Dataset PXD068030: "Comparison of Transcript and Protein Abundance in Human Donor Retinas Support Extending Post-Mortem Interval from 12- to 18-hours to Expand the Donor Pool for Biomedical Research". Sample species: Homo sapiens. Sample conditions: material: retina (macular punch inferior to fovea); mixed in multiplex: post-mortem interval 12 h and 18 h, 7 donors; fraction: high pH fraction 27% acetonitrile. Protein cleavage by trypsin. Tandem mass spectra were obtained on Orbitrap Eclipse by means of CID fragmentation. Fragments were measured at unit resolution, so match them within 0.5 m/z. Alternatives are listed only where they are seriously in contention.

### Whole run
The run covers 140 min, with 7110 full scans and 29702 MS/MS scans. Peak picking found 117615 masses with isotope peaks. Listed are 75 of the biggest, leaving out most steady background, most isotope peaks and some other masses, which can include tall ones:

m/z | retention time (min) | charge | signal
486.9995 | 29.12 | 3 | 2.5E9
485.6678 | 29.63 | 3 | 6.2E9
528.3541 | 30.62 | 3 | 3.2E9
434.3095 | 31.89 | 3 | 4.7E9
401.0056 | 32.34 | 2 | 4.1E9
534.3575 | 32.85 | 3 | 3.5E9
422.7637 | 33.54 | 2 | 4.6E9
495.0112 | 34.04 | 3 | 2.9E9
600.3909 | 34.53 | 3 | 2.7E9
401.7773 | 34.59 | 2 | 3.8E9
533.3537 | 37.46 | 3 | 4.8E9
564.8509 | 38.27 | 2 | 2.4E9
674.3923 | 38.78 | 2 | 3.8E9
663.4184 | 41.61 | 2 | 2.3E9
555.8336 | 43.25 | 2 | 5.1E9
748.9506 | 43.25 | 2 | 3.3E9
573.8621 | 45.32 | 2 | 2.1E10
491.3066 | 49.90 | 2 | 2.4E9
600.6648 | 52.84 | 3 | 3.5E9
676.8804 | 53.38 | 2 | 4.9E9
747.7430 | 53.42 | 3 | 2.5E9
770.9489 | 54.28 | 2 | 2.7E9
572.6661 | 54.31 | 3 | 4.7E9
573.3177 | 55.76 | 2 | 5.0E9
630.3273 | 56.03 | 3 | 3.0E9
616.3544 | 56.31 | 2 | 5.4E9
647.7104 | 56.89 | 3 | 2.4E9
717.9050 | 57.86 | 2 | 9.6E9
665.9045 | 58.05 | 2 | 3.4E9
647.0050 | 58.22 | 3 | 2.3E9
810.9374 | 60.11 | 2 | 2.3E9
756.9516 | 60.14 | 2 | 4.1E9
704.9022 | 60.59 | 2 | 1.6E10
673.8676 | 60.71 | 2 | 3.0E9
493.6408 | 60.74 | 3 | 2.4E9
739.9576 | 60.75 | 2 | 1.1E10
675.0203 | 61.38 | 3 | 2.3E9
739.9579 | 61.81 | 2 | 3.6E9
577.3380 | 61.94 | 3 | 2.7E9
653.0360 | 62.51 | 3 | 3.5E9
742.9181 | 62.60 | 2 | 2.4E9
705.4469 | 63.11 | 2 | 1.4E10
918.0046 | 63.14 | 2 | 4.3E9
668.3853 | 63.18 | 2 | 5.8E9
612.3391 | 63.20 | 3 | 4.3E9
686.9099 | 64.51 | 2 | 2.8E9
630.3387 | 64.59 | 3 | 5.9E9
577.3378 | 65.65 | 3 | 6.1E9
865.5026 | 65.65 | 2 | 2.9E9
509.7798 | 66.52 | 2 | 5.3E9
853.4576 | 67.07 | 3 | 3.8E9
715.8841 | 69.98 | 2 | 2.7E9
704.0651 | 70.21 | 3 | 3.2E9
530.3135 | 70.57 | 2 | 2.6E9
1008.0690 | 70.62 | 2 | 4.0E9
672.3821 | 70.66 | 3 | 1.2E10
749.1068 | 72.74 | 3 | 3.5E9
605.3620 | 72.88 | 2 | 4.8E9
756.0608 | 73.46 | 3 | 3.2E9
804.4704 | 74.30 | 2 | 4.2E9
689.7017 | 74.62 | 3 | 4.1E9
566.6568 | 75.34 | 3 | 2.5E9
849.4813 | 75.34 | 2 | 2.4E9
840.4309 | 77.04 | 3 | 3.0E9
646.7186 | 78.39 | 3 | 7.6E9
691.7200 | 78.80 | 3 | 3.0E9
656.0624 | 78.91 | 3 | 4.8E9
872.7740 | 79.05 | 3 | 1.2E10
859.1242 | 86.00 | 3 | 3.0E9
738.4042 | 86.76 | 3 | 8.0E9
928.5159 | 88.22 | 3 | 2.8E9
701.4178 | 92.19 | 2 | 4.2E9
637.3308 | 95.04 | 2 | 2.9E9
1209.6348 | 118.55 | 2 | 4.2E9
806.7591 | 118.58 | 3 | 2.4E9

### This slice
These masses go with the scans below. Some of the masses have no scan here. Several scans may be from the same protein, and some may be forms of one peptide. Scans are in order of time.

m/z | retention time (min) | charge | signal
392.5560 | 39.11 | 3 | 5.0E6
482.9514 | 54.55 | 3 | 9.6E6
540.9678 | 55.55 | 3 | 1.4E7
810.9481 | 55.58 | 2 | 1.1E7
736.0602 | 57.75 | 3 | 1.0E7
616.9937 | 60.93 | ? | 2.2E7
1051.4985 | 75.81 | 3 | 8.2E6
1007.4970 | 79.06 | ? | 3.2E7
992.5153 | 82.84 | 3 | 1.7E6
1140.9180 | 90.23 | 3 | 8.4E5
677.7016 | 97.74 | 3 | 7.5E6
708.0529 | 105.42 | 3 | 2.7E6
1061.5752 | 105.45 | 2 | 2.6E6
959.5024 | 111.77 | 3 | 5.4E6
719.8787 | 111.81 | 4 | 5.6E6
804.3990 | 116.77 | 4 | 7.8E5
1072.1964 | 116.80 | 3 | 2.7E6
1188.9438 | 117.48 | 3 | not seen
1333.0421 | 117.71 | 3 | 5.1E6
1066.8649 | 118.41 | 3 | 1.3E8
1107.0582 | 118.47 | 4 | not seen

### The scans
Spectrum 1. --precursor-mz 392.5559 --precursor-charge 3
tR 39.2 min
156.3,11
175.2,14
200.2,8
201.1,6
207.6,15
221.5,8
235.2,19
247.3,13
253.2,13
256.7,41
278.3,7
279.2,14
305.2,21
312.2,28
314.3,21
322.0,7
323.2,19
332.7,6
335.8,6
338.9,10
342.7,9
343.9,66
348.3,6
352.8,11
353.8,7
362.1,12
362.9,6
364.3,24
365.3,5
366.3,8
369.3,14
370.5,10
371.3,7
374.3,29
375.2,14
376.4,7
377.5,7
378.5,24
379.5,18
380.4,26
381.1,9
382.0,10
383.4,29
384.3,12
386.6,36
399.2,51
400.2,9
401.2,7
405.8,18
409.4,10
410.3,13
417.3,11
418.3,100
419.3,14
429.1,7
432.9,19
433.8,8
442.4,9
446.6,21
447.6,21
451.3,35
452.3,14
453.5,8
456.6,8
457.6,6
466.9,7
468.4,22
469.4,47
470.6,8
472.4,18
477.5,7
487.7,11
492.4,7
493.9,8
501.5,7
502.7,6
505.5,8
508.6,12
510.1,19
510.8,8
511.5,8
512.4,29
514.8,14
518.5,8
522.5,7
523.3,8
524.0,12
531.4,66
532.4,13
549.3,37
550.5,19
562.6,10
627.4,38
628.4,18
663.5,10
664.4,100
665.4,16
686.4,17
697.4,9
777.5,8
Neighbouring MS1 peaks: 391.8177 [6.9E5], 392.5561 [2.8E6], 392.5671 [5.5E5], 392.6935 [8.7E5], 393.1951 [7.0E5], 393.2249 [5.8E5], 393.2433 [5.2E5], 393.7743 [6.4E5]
Proposed peptides:
#1 [TMTpro]-LMDLSHR - 0.98
Interpreted peaks: y1 at 175.2 | y4(2+) at 256.7 | y2 at 312.2 | y5(2+) at 314.3 | precursor-18(3+) at 386.6 | y3 at 399.2 | y3 13C at 400.2 | b1 at 418.3 | b1 13C at 419.3 | b5(2+) at 432.9 | b6(2+) at 501.5 | y4 at 512.4 | b2 at 549.3 | y5 at 627.4 | y5 13C at 628.4 | b3 at 664.4 | b3 13C at 665.4 | b4 at 777.5

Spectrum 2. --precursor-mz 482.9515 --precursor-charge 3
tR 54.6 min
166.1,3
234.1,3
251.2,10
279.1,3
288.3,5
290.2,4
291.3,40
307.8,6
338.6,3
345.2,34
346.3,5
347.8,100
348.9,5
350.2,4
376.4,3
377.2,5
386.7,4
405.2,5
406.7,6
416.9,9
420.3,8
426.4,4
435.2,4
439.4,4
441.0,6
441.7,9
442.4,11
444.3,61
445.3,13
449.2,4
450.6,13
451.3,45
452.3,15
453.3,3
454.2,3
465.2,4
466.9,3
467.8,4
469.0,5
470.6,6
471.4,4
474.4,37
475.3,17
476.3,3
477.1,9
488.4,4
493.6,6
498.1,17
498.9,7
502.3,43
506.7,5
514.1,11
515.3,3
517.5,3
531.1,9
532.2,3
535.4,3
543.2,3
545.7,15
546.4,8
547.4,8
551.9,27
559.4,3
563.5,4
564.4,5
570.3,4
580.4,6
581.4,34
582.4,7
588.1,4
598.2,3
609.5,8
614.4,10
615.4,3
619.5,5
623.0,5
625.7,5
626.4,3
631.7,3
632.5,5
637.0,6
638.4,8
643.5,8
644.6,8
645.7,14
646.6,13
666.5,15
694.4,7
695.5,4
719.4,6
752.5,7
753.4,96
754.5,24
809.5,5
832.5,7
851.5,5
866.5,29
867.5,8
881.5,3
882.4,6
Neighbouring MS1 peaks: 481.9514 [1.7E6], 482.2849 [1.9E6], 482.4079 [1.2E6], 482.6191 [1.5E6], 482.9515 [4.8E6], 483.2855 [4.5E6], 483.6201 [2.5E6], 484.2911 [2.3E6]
Proposed peptides:
#1 [TMTpro]-GIYDIHVGLR - 0.99
Interpreted peaks: y2 at 288.3 | y5(2+) at 291.3 | y3 at 345.2 | y6(2+) at 347.8 | y4 at 444.3 | y4 13C at 445.3 | precursor-18(3+) at 477.1 | b6(2+) at 502.3 | b7(2+) at 551.9 | y5 at 581.4 | y5 13C at 582.4 | b3 at 638.4 | y6 at 694.4 | y6 13C at 695.5 | b4 at 753.4 | b4 13C at 754.5 | y7 at 809.5 | b5 at 866.5 | b5 13C at 867.5

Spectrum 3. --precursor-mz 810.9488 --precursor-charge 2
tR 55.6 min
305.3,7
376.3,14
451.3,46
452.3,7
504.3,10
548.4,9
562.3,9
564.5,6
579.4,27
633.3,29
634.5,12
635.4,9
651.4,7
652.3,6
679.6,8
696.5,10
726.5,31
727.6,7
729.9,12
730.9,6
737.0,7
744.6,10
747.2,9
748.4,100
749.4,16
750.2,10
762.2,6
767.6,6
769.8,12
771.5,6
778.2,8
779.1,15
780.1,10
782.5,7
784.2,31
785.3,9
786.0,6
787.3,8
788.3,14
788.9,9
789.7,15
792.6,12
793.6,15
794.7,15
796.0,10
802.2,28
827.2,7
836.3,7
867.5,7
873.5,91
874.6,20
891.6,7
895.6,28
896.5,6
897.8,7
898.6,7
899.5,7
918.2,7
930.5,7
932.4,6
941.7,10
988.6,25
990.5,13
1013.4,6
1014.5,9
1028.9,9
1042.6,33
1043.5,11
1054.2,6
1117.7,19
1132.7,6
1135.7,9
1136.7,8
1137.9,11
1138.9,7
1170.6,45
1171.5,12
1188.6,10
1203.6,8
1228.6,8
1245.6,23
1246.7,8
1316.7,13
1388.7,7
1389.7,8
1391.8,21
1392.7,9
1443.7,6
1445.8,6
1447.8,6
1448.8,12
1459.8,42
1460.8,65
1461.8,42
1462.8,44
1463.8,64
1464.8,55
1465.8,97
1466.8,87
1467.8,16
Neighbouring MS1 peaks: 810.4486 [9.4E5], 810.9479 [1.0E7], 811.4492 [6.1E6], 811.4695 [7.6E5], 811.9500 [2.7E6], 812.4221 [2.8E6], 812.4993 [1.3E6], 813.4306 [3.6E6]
Proposed peptides:
#1 [TMTpro]-AQEDFFQK[TMTpro] - 0.99
Interpreted peaks: b1 at 376.3 | y1 at 451.3 | y1 13C at 452.3 | b2 at 504.3 | y2-17 at 562.3 | y2 at 579.4 | b3 at 633.3 | b3 13C at 634.5 | y3 at 726.5 | y3 13C at 727.6 | b4 at 748.4 | b4 13C at 749.4 | precursor-18(2+) at 802.2 | a5 at 867.5 | y4 at 873.5 | y4 13C at 874.6 | b5 at 895.6 | b5 13C at 896.5 | y5 at 988.6 | a6 at 1014.5 | b6 at 1042.6 | b6 13C at 1043.5 | y6 at 1117.7 | b7 at 1170.6 | b7 13C at 1171.5 | y7-17 at 1228.6 | y7 at 1245.6 | y7 13C at 1246.7

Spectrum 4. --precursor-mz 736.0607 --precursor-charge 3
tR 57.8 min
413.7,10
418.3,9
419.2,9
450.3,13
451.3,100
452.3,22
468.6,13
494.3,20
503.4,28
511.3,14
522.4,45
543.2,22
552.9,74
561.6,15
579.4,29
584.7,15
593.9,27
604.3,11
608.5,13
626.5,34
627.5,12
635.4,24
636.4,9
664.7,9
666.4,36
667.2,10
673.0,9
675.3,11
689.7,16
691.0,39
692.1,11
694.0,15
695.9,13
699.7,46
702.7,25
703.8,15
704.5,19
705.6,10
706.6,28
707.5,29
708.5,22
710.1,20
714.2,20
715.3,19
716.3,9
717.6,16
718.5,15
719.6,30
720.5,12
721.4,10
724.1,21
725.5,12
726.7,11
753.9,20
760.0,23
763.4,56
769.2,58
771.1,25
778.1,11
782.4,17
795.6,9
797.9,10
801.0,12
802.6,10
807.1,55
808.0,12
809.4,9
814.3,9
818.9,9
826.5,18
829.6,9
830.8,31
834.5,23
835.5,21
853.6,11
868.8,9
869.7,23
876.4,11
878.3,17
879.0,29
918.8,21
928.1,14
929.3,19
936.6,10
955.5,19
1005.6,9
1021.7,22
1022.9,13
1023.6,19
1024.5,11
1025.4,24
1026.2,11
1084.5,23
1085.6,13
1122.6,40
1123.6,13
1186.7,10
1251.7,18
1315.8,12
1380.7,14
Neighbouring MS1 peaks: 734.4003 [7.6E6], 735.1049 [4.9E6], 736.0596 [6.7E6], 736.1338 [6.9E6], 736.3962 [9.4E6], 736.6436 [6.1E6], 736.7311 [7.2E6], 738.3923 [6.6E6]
Proposed peptides:
#1 [TMTpro]-FGVVQTSVEEC[Carbamidomethyl]SQK[TMTpro] - 0.99
Interpreted peaks: y1 at 451.3 | b8-18(2+) at 552.9 | y2 at 579.4 | b3 at 608.5 | b9(2+) at 626.5 | y3 at 666.4 | b10(2+) at 691.0 | b4 at 707.5 | b11(2+) at 771.1 | y4 at 826.5 | b6 at 936.6 | y5 at 955.5 | b7-18 at 1005.6 | b7 at 1023.6 | b7 13C at 1024.5 | y6 at 1084.5 | y6 13C at 1085.6 | b8 at 1122.6 | b8 13C at 1123.6 | b9 at 1251.7 | b10 at 1380.7

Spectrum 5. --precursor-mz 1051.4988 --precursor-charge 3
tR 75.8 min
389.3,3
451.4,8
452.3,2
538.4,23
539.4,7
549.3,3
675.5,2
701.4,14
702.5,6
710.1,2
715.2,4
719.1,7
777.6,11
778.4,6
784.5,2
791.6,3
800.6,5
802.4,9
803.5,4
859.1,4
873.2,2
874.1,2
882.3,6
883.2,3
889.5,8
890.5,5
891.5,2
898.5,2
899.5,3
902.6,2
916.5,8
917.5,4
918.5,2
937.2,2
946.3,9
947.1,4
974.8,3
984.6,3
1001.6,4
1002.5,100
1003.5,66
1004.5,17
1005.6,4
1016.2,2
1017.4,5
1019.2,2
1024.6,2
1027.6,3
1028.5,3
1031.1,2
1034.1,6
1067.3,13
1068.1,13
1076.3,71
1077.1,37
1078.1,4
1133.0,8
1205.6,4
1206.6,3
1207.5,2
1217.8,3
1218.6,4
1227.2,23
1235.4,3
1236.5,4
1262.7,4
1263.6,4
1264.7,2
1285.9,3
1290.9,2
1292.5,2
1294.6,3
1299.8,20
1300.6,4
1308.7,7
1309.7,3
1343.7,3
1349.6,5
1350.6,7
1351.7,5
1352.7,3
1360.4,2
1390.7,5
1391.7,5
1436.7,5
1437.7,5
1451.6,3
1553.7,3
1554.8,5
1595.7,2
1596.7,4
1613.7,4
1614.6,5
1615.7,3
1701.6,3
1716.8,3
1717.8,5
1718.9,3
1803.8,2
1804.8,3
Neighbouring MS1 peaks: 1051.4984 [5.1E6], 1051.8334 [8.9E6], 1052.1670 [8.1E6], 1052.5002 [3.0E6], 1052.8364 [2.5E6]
Proposed peptides:
#1 [TMTpro]-EDGPWIPYQYYSGSC[Carbamidomethyl]ENTYSK[TMTpro] - 0.99
Interpreted peaks: y1 at 451.4 | y1 13C at 452.3 | y2 at 538.4 | y2 13C at 539.4 | b2 at 549.3 | y3 at 701.4 | y3 13C at 702.5 | y10(2+) at 719.1 | b10(2+) at 777.6 | y4-18 at 784.5 | y4 at 802.4 | y4 13C at 803.5 | b5 at 889.5 | b5 13C at 890.5 | y5-17 at 899.5 | y5 at 916.5 | y5 13C at 917.5 | y13(2+) at 946.3 | b6 at 1002.5 | b6 13C at 1003.5 | y6-17 at 1028.5 | y15-18(2+) or y15-17(2+) at 1067.3 | y15(2+) at 1076.3 | y16(2+) at 1133.0 | y7 at 1205.6 | y7 13C at 1206.6 | b8 at 1262.7 | y9 at 1349.6 | b9 at 1390.7 | b9 13C at 1391.7 | y10 at 1436.7 | y10 13C at 1437.7 | b10 at 1553.7 | b11 at 1716.8 | b12 at 1803.8

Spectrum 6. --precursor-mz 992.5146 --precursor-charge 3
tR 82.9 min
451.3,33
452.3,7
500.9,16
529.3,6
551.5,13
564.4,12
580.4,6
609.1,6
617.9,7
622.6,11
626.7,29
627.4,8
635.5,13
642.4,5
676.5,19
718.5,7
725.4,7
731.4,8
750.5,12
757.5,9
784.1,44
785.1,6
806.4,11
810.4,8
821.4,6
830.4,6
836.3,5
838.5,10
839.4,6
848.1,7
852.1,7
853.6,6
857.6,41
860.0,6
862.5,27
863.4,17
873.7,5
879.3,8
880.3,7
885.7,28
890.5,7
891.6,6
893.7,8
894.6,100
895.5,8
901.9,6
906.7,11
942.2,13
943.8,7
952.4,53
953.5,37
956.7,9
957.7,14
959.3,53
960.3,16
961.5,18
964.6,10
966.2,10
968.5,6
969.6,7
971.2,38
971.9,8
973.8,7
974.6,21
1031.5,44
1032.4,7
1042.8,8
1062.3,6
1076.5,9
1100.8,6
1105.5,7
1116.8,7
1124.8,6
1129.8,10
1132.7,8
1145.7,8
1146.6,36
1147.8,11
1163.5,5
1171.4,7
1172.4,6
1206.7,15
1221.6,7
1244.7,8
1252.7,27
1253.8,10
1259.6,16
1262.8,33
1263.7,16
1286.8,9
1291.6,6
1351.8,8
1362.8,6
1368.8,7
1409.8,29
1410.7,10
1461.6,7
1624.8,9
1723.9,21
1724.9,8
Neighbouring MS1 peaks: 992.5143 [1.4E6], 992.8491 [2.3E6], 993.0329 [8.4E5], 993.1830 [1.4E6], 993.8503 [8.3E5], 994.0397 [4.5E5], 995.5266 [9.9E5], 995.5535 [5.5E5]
Proposed peptides:
#1 [TMTpro]-VNAEGSVDSVFSQVC[Trioxidation]THLDALK[TMTpro] - 0.90
Interpreted peaks: y1 at 451.3 | y1 13C at 452.3 | y6(2+) at 500.9 | y7(2+) at 551.5 | y2 at 564.4 | y3 at 635.5 | y9(2+) at 676.5 | b4 at 718.5 | y4 at 750.5 | b5-18 at 757.5 | y11(2+) at 784.1 | y12(2+) at 857.6 | b6 or b14(2+) at 862.5 | b7 at 961.5 | b8 at 1076.5 | y18(2+) at 1129.8 | b9-18 at 1145.7 | b9-17 at 1146.6 | b9-17 13C at 1147.8 | b9 at 1163.5 | b20(2+) at 1206.7 | b10-18 at 1244.7 | y8 at 1252.7 | y8 13C at 1253.8 | b10 at 1262.8 | b10 13C at 1263.7 | y21(2+) at 1286.8 | y9 at 1351.8 | b11 at 1409.8 | b11 13C at 1410.7 | b13 at 1624.8 | b14 at 1723.9 | b14 13C at 1724.9

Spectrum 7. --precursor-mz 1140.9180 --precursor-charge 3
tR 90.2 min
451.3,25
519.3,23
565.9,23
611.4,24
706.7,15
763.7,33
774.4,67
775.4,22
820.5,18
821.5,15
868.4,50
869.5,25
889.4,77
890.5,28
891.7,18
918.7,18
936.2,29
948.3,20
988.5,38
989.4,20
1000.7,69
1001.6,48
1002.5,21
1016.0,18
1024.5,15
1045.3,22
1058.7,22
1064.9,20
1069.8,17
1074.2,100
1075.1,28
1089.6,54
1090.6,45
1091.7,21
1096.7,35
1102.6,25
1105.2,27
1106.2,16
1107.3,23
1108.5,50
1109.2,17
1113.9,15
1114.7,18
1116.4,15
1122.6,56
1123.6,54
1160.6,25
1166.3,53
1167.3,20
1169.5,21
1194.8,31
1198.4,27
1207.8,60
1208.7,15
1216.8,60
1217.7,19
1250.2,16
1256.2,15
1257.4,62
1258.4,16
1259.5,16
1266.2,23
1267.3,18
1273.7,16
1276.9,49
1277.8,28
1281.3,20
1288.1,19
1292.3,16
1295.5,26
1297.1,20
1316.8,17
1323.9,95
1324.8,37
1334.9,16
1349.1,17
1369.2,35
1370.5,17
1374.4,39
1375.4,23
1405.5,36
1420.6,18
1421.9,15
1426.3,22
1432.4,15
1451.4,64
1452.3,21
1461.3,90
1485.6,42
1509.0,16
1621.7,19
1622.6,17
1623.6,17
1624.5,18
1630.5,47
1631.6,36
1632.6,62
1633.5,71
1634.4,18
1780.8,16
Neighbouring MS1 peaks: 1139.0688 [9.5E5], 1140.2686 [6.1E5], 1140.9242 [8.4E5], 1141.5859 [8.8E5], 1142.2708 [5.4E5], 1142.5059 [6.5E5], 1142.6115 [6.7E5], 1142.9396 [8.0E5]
Proposed peptides:
#1 [TMTpro]-VDAYDRPELSLGSYEFLATVDYC[Carbamidomethyl]K[TMTpro] picked at isotope +1 - 0.99
Interpreted peaks: y1 at 451.3 | b2 at 519.3 | y2 at 611.4 | y3 at 774.4 | y3 13C at 775.4 | b5 at 868.4 | b5 13C at 869.5 | y4 at 889.4 | y4 13C at 890.5 | b14(2+) at 936.2 | y5 at 988.5 | y5 13C at 989.4 | b15(2+) at 1000.7 | b6 at 1024.5 | b16(2+) at 1074.2 | y6 at 1089.6 | y6 13C at 1090.6 | y7 at 1160.6 | b18(2+) at 1166.3 | b19(2+) at 1216.8 | b20(2+) at 1266.2 | y8 at 1273.7 | y19(2+) at 1276.9 | b21(2+) at 1323.9 | b22(2+) at 1405.5 | y9 at 1420.6 | y22(2+) at 1451.4 | b23(2+) at 1485.6 | y23(2+) at 1509.0

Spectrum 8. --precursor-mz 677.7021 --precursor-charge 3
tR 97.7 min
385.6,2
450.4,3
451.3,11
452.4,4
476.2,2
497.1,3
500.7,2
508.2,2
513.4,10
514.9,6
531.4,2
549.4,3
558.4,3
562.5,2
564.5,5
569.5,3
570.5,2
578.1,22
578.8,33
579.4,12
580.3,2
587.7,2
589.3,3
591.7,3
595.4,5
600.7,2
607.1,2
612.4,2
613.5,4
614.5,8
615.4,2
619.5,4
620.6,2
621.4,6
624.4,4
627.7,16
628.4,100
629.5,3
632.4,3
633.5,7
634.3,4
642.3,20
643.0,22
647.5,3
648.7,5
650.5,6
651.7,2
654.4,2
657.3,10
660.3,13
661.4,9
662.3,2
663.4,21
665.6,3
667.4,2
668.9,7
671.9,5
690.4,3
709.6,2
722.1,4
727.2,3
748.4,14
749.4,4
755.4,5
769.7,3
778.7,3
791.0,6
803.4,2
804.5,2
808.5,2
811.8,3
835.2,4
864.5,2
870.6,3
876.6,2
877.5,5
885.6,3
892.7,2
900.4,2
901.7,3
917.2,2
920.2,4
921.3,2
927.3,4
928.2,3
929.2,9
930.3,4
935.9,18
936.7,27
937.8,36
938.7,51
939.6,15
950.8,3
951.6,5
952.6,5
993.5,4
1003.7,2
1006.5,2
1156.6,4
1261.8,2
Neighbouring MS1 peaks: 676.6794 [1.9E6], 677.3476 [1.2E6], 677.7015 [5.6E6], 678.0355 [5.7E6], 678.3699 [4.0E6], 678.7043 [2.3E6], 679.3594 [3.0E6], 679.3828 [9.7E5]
Proposed peptides: no confident match

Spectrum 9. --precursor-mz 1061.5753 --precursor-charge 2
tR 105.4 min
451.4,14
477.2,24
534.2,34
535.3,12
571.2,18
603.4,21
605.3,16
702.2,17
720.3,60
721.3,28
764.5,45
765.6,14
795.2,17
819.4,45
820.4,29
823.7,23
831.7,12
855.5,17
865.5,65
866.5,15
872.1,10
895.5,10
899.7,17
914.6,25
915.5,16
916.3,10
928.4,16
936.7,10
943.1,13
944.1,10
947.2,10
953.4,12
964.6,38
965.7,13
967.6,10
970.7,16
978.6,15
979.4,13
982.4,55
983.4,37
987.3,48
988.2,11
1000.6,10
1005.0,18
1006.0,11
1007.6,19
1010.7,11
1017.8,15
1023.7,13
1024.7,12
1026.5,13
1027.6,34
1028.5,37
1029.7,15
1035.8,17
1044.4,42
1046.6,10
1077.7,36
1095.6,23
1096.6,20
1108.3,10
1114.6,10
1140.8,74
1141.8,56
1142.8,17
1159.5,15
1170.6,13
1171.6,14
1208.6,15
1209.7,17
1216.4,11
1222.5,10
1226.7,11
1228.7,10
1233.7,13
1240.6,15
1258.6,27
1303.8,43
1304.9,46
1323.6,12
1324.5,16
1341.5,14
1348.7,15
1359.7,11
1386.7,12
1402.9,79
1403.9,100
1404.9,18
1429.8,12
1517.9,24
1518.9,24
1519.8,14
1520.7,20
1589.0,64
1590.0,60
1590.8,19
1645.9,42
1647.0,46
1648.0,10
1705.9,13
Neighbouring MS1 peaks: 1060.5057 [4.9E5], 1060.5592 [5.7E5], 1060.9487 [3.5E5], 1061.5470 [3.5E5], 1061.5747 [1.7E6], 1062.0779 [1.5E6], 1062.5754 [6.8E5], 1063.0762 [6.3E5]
Proposed peptides:
#1 [TMTpro]-IGQPTLLLYVDAGPETM - 0.99
Interpreted peaks: y4 at 477.2 | y5 at 534.2 | y5 13C at 535.3 | b3 at 603.4 | y6 at 605.3 | y7-18 at 702.2 | y7 at 720.3 | y7 13C at 721.3 | y8 at 819.4 | y8 13C at 820.4 | b6 at 914.6 | b6 13C at 915.5 | y9 at 982.4 | y9 13C at 983.4 | b7-17 at 1010.7 | b7 at 1027.6 | y10 at 1095.6 | y10 13C at 1096.6 | b8 at 1140.8 | b8 13C at 1141.8 | y11 at 1208.6 | b9 at 1303.8 | b10 at 1402.9 | b11 at 1517.9 | b11 13C at 1518.9 | b12 at 1589.0 | b12 13C at 1590.0 | b13 at 1645.9 | b13 13C at 1647.0

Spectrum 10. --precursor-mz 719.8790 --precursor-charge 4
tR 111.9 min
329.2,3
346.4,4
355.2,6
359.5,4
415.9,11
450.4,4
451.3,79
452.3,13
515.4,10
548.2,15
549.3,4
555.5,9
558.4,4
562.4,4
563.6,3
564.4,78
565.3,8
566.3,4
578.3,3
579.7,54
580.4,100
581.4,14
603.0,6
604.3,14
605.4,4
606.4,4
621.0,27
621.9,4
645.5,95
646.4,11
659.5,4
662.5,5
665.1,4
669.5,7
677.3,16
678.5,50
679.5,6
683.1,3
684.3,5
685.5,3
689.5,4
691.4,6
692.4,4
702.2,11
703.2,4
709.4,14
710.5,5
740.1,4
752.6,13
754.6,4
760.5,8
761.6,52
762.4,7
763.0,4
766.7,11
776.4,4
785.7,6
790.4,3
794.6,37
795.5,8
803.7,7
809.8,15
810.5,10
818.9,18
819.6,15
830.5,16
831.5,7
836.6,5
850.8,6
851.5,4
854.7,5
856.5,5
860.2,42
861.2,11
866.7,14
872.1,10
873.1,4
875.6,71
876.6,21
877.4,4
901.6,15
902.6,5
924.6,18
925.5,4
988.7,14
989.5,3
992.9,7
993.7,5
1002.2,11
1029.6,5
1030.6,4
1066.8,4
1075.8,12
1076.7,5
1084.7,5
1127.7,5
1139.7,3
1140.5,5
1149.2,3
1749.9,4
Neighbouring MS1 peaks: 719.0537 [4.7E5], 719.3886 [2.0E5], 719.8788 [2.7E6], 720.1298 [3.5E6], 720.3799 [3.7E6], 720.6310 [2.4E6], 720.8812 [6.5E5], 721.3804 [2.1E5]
Proposed peptides:
#1 [TMTpro]-AVEILAQEMMTDLPSSFEEK[TMTpro] - 0.99
Interpreted peaks: b5(2+) at 415.9 | y1 at 451.3 | y1 13C at 452.3 | b7(2+) at 515.4 | y2-18 at 562.4 | y7(2+) at 564.4 | y2 at 580.4 | y2 13C at 581.4 | b3 at 604.3 | b3 13C at 605.4 | y8(2+) at 621.0 | b9(2+) at 645.5 | y9(2+) at 678.5 | a4 at 689.5 | y3-18 at 691.4 | y3 at 709.4 | y3 13C at 710.5 | b11-18(2+) at 752.6 | b11(2+) at 761.6 | y11(2+) at 794.6 | b12(2+) at 818.9 | b5 at 830.5 | b5 13C at 831.5 | y4 at 856.5 | y12(2+) at 860.2 | b13-18(2+) at 866.7 | b13(2+) at 875.6 | b6 at 901.6 | b6 13C at 902.6 | y13(2+) at 924.6 | y14(2+) at 988.7 | b16-18(2+) at 1002.2 | b7 at 1029.6 | b17-18(2+) at 1075.8 | b17(2+) at 1084.7 | y7 at 1127.7 | b18(2+) at 1149.2 | b13 at 1749.9

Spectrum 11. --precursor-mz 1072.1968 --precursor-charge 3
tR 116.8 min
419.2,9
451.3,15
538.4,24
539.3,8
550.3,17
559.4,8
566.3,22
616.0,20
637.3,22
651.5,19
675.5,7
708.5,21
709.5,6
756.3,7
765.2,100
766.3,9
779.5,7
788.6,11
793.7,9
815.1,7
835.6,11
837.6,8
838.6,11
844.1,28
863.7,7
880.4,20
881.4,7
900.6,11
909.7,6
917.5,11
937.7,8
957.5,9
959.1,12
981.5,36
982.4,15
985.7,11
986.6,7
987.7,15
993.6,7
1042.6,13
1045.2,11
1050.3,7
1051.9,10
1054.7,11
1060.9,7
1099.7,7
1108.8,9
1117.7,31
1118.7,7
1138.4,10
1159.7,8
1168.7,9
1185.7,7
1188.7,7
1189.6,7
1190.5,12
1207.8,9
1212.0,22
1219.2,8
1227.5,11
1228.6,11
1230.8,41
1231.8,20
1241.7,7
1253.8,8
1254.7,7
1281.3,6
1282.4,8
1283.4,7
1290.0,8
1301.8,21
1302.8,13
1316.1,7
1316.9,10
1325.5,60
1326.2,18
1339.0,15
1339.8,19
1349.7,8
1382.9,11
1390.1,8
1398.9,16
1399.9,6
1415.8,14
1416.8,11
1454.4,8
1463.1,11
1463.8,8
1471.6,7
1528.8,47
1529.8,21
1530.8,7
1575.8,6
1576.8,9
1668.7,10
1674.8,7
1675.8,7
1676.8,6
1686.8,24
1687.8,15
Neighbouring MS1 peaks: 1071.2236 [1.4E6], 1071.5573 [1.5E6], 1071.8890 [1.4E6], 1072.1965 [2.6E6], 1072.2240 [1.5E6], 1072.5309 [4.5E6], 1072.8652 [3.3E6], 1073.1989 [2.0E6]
Proposed peptides:
#1 [TMTpro]-LQELESLIANLGTGDEM[Oxidation]VTDQAFEDR - 0.99
Interpreted peaks: y3 at 419.2 | y4 at 566.3 | y5 at 637.3 | b3 at 675.5 | b4 at 788.6 | b13(2+) or y15(2+) at 844.1 | b14-18(2+) at 863.7 | y7 at 880.4 | y7 13C at 881.4 | y16(2+) at 900.6 | b5 at 917.5 | y17(2+) at 957.5 | y8 at 981.5 | y8 13C at 982.4 | b16-18(2+) at 985.7 | b7-18 at 1099.7 | b18-18(2+) at 1108.8 | b7 or b18(2+) at 1117.7 | y10 at 1227.5 | b8 at 1230.8 | b8 13C at 1231.8 | b9 at 1301.8 | b9 13C at 1302.8 | b22(2+) at 1325.5 | b23(2+) or b10-17 at 1398.9 | b10 at 1415.8 | b10 13C at 1416.8 | b24-18(2+) at 1454.4 | y12 at 1471.6 | b11 or y13 at 1528.8 | y15-18 at 1668.7 | y15 at 1686.8 | y15 13C at 1687.8

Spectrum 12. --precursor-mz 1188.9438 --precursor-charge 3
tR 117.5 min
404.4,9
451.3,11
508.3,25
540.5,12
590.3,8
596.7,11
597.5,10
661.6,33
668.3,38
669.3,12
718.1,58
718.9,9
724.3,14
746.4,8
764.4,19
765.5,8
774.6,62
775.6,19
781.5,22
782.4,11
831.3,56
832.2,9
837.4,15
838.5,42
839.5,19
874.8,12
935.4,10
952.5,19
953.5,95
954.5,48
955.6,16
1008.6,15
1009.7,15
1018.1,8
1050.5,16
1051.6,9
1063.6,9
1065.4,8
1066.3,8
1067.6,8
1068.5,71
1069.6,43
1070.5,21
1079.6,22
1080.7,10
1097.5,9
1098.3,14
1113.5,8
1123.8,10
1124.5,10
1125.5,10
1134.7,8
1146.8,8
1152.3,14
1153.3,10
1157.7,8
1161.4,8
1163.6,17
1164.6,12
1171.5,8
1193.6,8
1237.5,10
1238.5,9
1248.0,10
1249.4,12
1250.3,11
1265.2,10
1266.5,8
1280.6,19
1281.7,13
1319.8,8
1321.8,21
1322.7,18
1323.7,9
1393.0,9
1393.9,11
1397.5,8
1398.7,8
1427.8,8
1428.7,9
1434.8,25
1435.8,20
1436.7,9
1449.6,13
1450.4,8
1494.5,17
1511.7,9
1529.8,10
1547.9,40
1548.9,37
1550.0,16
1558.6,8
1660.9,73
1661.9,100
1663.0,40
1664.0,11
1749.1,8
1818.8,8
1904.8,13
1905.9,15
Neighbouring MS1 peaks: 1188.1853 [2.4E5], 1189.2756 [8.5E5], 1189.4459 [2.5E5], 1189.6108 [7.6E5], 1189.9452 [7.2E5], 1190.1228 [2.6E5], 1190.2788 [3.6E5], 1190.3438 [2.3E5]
Proposed peptides:
#1 [TMTpro]-VADSSPFALELLISDDC[Carbamidomethyl]FVLDN[Deamidated]GLC[Carbamidomethyl]GK[TMTpro] - 0.90
Interpreted peaks: b1 at 404.4 | y1 at 451.3 | y2 at 508.3 | b3 at 590.3 | b10(2+) at 661.6 | y3 at 668.3 | y3 13C at 669.3 | b11(2+) at 718.1 | b5-18 at 746.4 | b5 at 764.4 | b5 13C at 765.5 | b12(2+) at 774.6 | y4 at 781.5 | y4 13C at 782.4 | b13(2+) at 831.3 | y5 at 838.5 | y5 13C at 839.5 | b14(2+) at 874.8 | y6 at 953.5 | y6 13C at 954.5 | b7 at 1008.6 | y7-18 at 1050.5 | y7-18 13C at 1051.6 | y7 at 1068.5 | b8 at 1079.6 | b8 13C at 1080.7 | y17-18(2+) at 1113.5 | y8-18 at 1163.6 | b20(2+) at 1249.4 | y9 at 1280.6 | y9 13C at 1281.7 | b10 at 1321.8 | b10 13C at 1322.7 | y10 at 1427.8 | b11 at 1434.8 | b11 13C at 1435.8 | b12 at 1547.9 | b12 13C at 1548.9 | b13 at 1660.9 | y14 at 1904.8 | y14 13C at 1905.9

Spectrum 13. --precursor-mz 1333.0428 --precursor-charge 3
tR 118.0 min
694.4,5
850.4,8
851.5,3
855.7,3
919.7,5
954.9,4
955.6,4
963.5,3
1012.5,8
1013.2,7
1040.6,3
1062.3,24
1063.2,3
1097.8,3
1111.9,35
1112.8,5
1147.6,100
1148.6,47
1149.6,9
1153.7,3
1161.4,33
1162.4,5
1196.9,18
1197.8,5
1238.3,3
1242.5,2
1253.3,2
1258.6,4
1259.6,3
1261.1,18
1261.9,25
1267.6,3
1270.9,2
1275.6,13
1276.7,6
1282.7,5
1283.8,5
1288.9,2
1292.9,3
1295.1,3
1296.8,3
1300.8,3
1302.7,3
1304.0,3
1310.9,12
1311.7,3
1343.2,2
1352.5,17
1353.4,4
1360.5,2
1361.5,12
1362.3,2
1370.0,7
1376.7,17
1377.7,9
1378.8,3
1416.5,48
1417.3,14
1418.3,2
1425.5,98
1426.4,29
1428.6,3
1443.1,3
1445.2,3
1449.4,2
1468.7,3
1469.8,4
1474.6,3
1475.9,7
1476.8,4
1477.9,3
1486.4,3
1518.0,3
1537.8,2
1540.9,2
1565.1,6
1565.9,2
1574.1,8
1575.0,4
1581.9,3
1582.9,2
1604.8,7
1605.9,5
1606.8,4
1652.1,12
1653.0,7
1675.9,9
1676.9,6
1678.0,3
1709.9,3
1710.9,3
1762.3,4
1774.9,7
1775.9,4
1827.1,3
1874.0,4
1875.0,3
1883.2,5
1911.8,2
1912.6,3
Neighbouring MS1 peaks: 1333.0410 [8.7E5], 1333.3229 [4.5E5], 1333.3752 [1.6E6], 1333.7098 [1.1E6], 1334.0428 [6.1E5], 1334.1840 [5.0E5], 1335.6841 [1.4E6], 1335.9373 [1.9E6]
Proposed peptides:
#1 [TMTpro]-LIHEQDLEWLQQADVVVAEVTQPSLGVGYELGR picked at isotope +1 - 0.90
#2 [TMTpro]-LIHEQDLEWLQQADVVVAEVTQ[Deamidated]PSLGVGYELGR - 0.05
A deamidated peptide is hard to tell from a heavier isotope of the unmodified one.
Interpreted peaks (best match): y6 at 694.4 | y8 at 850.4 | y8 13C at 851.5 | y9 at 963.5 | b14(2+) or a6 at 1012.5 | b6 at 1040.6 | b15(2+) at 1062.3 | b16(2+) at 1111.9 | y11 at 1147.6 | y11 13C at 1148.6 | b7 at 1153.7 | b17(2+) at 1161.4 | b18(2+) at 1196.9 | b19(2+) at 1261.1 | y12 at 1275.6 | y12 13C at 1276.7 | b8 at 1282.7 | b8 13C at 1283.8 | b20(2+) at 1310.9 | b21-18(2+) at 1352.5 | b21(2+) at 1361.5 | y13 at 1376.7 | y13 13C at 1377.7 | b22-18(2+) at 1416.5 | b22(2+) at 1425.5 | y14 at 1475.9 | y14 13C at 1476.8 | b10 at 1581.9 | b10 13C at 1582.9 | y15 at 1604.8 | y15 13C at 1605.9 | b27(2+) at 1652.1 | y16 at 1675.9 | y16 13C at 1676.9 | b11 at 1709.9 | b11 13C at 1710.9 | y17 at 1774.9 | y17 13C at 1775.9 | y18 at 1874.0 | y18 13C at 1875.0

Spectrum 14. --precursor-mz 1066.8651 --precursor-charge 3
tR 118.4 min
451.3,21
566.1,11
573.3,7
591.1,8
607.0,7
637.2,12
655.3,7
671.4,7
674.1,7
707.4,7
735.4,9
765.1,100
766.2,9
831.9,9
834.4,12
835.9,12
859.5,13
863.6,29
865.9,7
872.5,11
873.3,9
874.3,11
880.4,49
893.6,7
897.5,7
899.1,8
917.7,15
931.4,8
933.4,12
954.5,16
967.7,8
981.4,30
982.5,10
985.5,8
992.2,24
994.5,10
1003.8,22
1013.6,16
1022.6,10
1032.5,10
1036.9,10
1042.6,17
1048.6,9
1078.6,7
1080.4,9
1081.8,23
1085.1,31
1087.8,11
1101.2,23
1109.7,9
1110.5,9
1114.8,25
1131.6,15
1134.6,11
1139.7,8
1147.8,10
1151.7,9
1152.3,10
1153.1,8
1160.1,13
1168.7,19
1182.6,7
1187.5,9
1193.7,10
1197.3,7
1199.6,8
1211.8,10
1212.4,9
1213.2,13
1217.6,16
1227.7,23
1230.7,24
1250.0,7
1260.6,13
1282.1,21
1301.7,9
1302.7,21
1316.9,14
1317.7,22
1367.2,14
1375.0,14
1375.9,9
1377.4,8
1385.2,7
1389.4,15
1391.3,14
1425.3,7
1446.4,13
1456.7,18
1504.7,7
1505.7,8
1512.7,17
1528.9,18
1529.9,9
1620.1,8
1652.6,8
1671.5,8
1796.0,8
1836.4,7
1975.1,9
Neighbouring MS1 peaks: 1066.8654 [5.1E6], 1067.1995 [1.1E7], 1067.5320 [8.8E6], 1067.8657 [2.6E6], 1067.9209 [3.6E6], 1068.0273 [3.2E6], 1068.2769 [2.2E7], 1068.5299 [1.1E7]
Relative to scan 11, this peptide measures about 16.00 Da lighter. Recurring here: scan 11's b5, b8, b9, y4, y5, y7 and y8.
Proposed peptides:
#1 [TMTpro]-LQELESLIANLGTGDEMVTDQAFEDR - 0.99
Interpreted peaks: y4 at 566.1 | y5 at 637.2 | y6 or b11(2+) at 765.1 | y15(2+) at 835.9 | b14-18(2+) at 863.6 | b14(2+) at 872.5 | y7 at 880.4 | b5 at 917.7 | y8 at 981.4 | y8 13C at 982.5 | b16(2+) at 994.5 | y9 at 1080.4 | b18(2+) at 1109.7 | b19(2+) at 1160.1 | y22-18(2+) at 1197.3 | b20(2+) at 1217.6 | b8 at 1230.7 | b21(2+) at 1282.1 | b9 at 1301.7 | b24-18(2+) at 1446.4 | y13 or b25(2+) at 1512.7 | b11 at 1528.9 | b11 13C at 1529.9 | y15-18 at 1652.6

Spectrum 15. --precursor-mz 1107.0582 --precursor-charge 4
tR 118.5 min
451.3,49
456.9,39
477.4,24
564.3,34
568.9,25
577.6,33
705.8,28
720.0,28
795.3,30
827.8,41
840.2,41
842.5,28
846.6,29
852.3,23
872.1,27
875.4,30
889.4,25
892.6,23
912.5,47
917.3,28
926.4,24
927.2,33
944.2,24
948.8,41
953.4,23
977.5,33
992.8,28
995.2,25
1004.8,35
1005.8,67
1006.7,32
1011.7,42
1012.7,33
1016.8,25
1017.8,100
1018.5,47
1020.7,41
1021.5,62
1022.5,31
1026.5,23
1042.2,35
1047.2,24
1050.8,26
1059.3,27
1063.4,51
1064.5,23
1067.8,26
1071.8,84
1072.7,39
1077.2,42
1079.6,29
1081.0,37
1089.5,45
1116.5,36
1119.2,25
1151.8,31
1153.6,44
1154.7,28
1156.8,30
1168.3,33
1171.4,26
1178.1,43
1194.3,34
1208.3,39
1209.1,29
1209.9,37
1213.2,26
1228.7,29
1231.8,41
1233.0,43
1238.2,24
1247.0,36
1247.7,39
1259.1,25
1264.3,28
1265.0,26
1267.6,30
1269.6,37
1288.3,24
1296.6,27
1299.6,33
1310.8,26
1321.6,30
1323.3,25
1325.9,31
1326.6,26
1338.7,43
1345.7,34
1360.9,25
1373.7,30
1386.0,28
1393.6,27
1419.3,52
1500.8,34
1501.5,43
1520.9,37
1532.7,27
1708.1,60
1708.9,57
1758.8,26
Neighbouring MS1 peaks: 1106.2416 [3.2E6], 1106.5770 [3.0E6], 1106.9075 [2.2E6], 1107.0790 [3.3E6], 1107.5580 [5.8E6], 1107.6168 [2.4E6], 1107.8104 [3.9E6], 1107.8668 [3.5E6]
Proposed peptides:
#1 [TMTpro]-ATPPQIVN[Deamidated]GDQYC[Carbamidomethyl]GDYELFVEAVEQNTLQEFLK[TMTpro] - 0.80
Interpreted peaks: y1 at 451.3 | b2 at 477.4 | y2 at 564.3 | b6 at 912.5 | b7 at 1011.7 | b7 13C at 1012.7 | y17(2+) at 1171.4 | b19-18(2+) at 1228.7 | y8 at 1296.6 | y20(2+) at 1338.7 | b24(2+) at 1501.5 | y26(2+) at 1708.1

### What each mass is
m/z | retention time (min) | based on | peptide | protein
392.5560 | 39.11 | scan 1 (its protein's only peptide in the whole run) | [TMTpro]-LMDLSHR | NUP54 (rests on one peptide)
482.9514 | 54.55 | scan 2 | [TMTpro]-GIYDIHVGLR | CLCN6
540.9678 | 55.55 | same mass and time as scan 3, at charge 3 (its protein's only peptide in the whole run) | [TMTpro]-AQEDFFQK[TMTpro] | EPM2A (rests on one peptide)
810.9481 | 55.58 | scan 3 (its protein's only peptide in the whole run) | [TMTpro]-AQEDFFQK[TMTpro] | EPM2A (rests on one peptide)
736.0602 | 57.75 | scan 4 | [TMTpro]-FGVVQTSVEEC[Carbamidomethyl]SQK[TMTpro] | CLCN6
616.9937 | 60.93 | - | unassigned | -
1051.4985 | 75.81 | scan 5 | [TMTpro]-EDGPWIPYQYYSGSC[Carbamidomethyl]ENTYSK[TMTpro] | LAMC1
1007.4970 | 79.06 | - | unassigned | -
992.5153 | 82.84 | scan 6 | [TMTpro]-VNAEGSVDSVFSQVC[Trioxidation]THLDALK[TMTpro] | AK1
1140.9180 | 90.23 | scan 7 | [TMTpro]-VDAYDRPELSLGSYEFLATVDYC[Carbamidomethyl]K[TMTpro] picked at isotope +1 | SEC24C
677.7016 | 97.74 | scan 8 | unassigned | -
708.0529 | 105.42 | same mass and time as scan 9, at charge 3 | [TMTpro]-IGQPTLLLYVDAGPETM | AK1
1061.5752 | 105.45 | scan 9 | [TMTpro]-IGQPTLLLYVDAGPETM | AK1
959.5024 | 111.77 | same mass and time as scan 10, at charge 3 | [TMTpro]-AVEILAQEMMTDLPSSFEEK[TMTpro] | SCP2
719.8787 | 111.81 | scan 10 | [TMTpro]-AVEILAQEMMTDLPSSFEEK[TMTpro] | SCP2
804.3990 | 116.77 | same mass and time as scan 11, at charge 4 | [TMTpro]-LQELESLIANLGTGDEM[Oxidation]VTDQAFEDR | LAMC1
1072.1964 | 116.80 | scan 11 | [TMTpro]-LQELESLIANLGTGDEM[Oxidation]VTDQAFEDR | LAMC1
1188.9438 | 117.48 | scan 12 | [TMTpro]-VADSSPFALELLISDDC[Carbamidomethyl]FVLDN[Deamidated]GLC[Carbamidomethyl]GK[TMTpro] | CAPG
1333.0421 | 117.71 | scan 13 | [TMTpro]-LIHEQDLEWLQQADVVVAEVTQPSLGVGYELGR picked at isotope +1 | DNPH1
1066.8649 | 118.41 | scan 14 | [TMTpro]-LQELESLIANLGTGDEMVTDQAFEDR | LAMC1
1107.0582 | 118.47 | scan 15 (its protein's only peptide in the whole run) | [TMTpro]-ATPPQIVN[Deamidated]GDQYC[Carbamidomethyl]GDYELFVEAVEQNTLQEFLK[TMTpro] (uncertain) | SH3BGRL3, if the peptide is right (rests on one peptide)

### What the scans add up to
- Scans 2 and 4: 2 peptides of H(+)/Cl(-) exchange transporter 6 (CLCN6, P51797). These scans cover residues 110-123 and 574-583 of its 869 residues.
- Scans 5, 11 and 14: 2 peptides of Laminin subunit gamma-1 (LAMC1, P11047). These scans cover residues 168-188 and 1049-1074 of its 1609 residues.
- Scans 6 and 9: 2 peptides of Adenylate kinase isoenzyme 1 (AK1, P00568). These scans cover residues 109-125 and 173-194 of its 194 residues.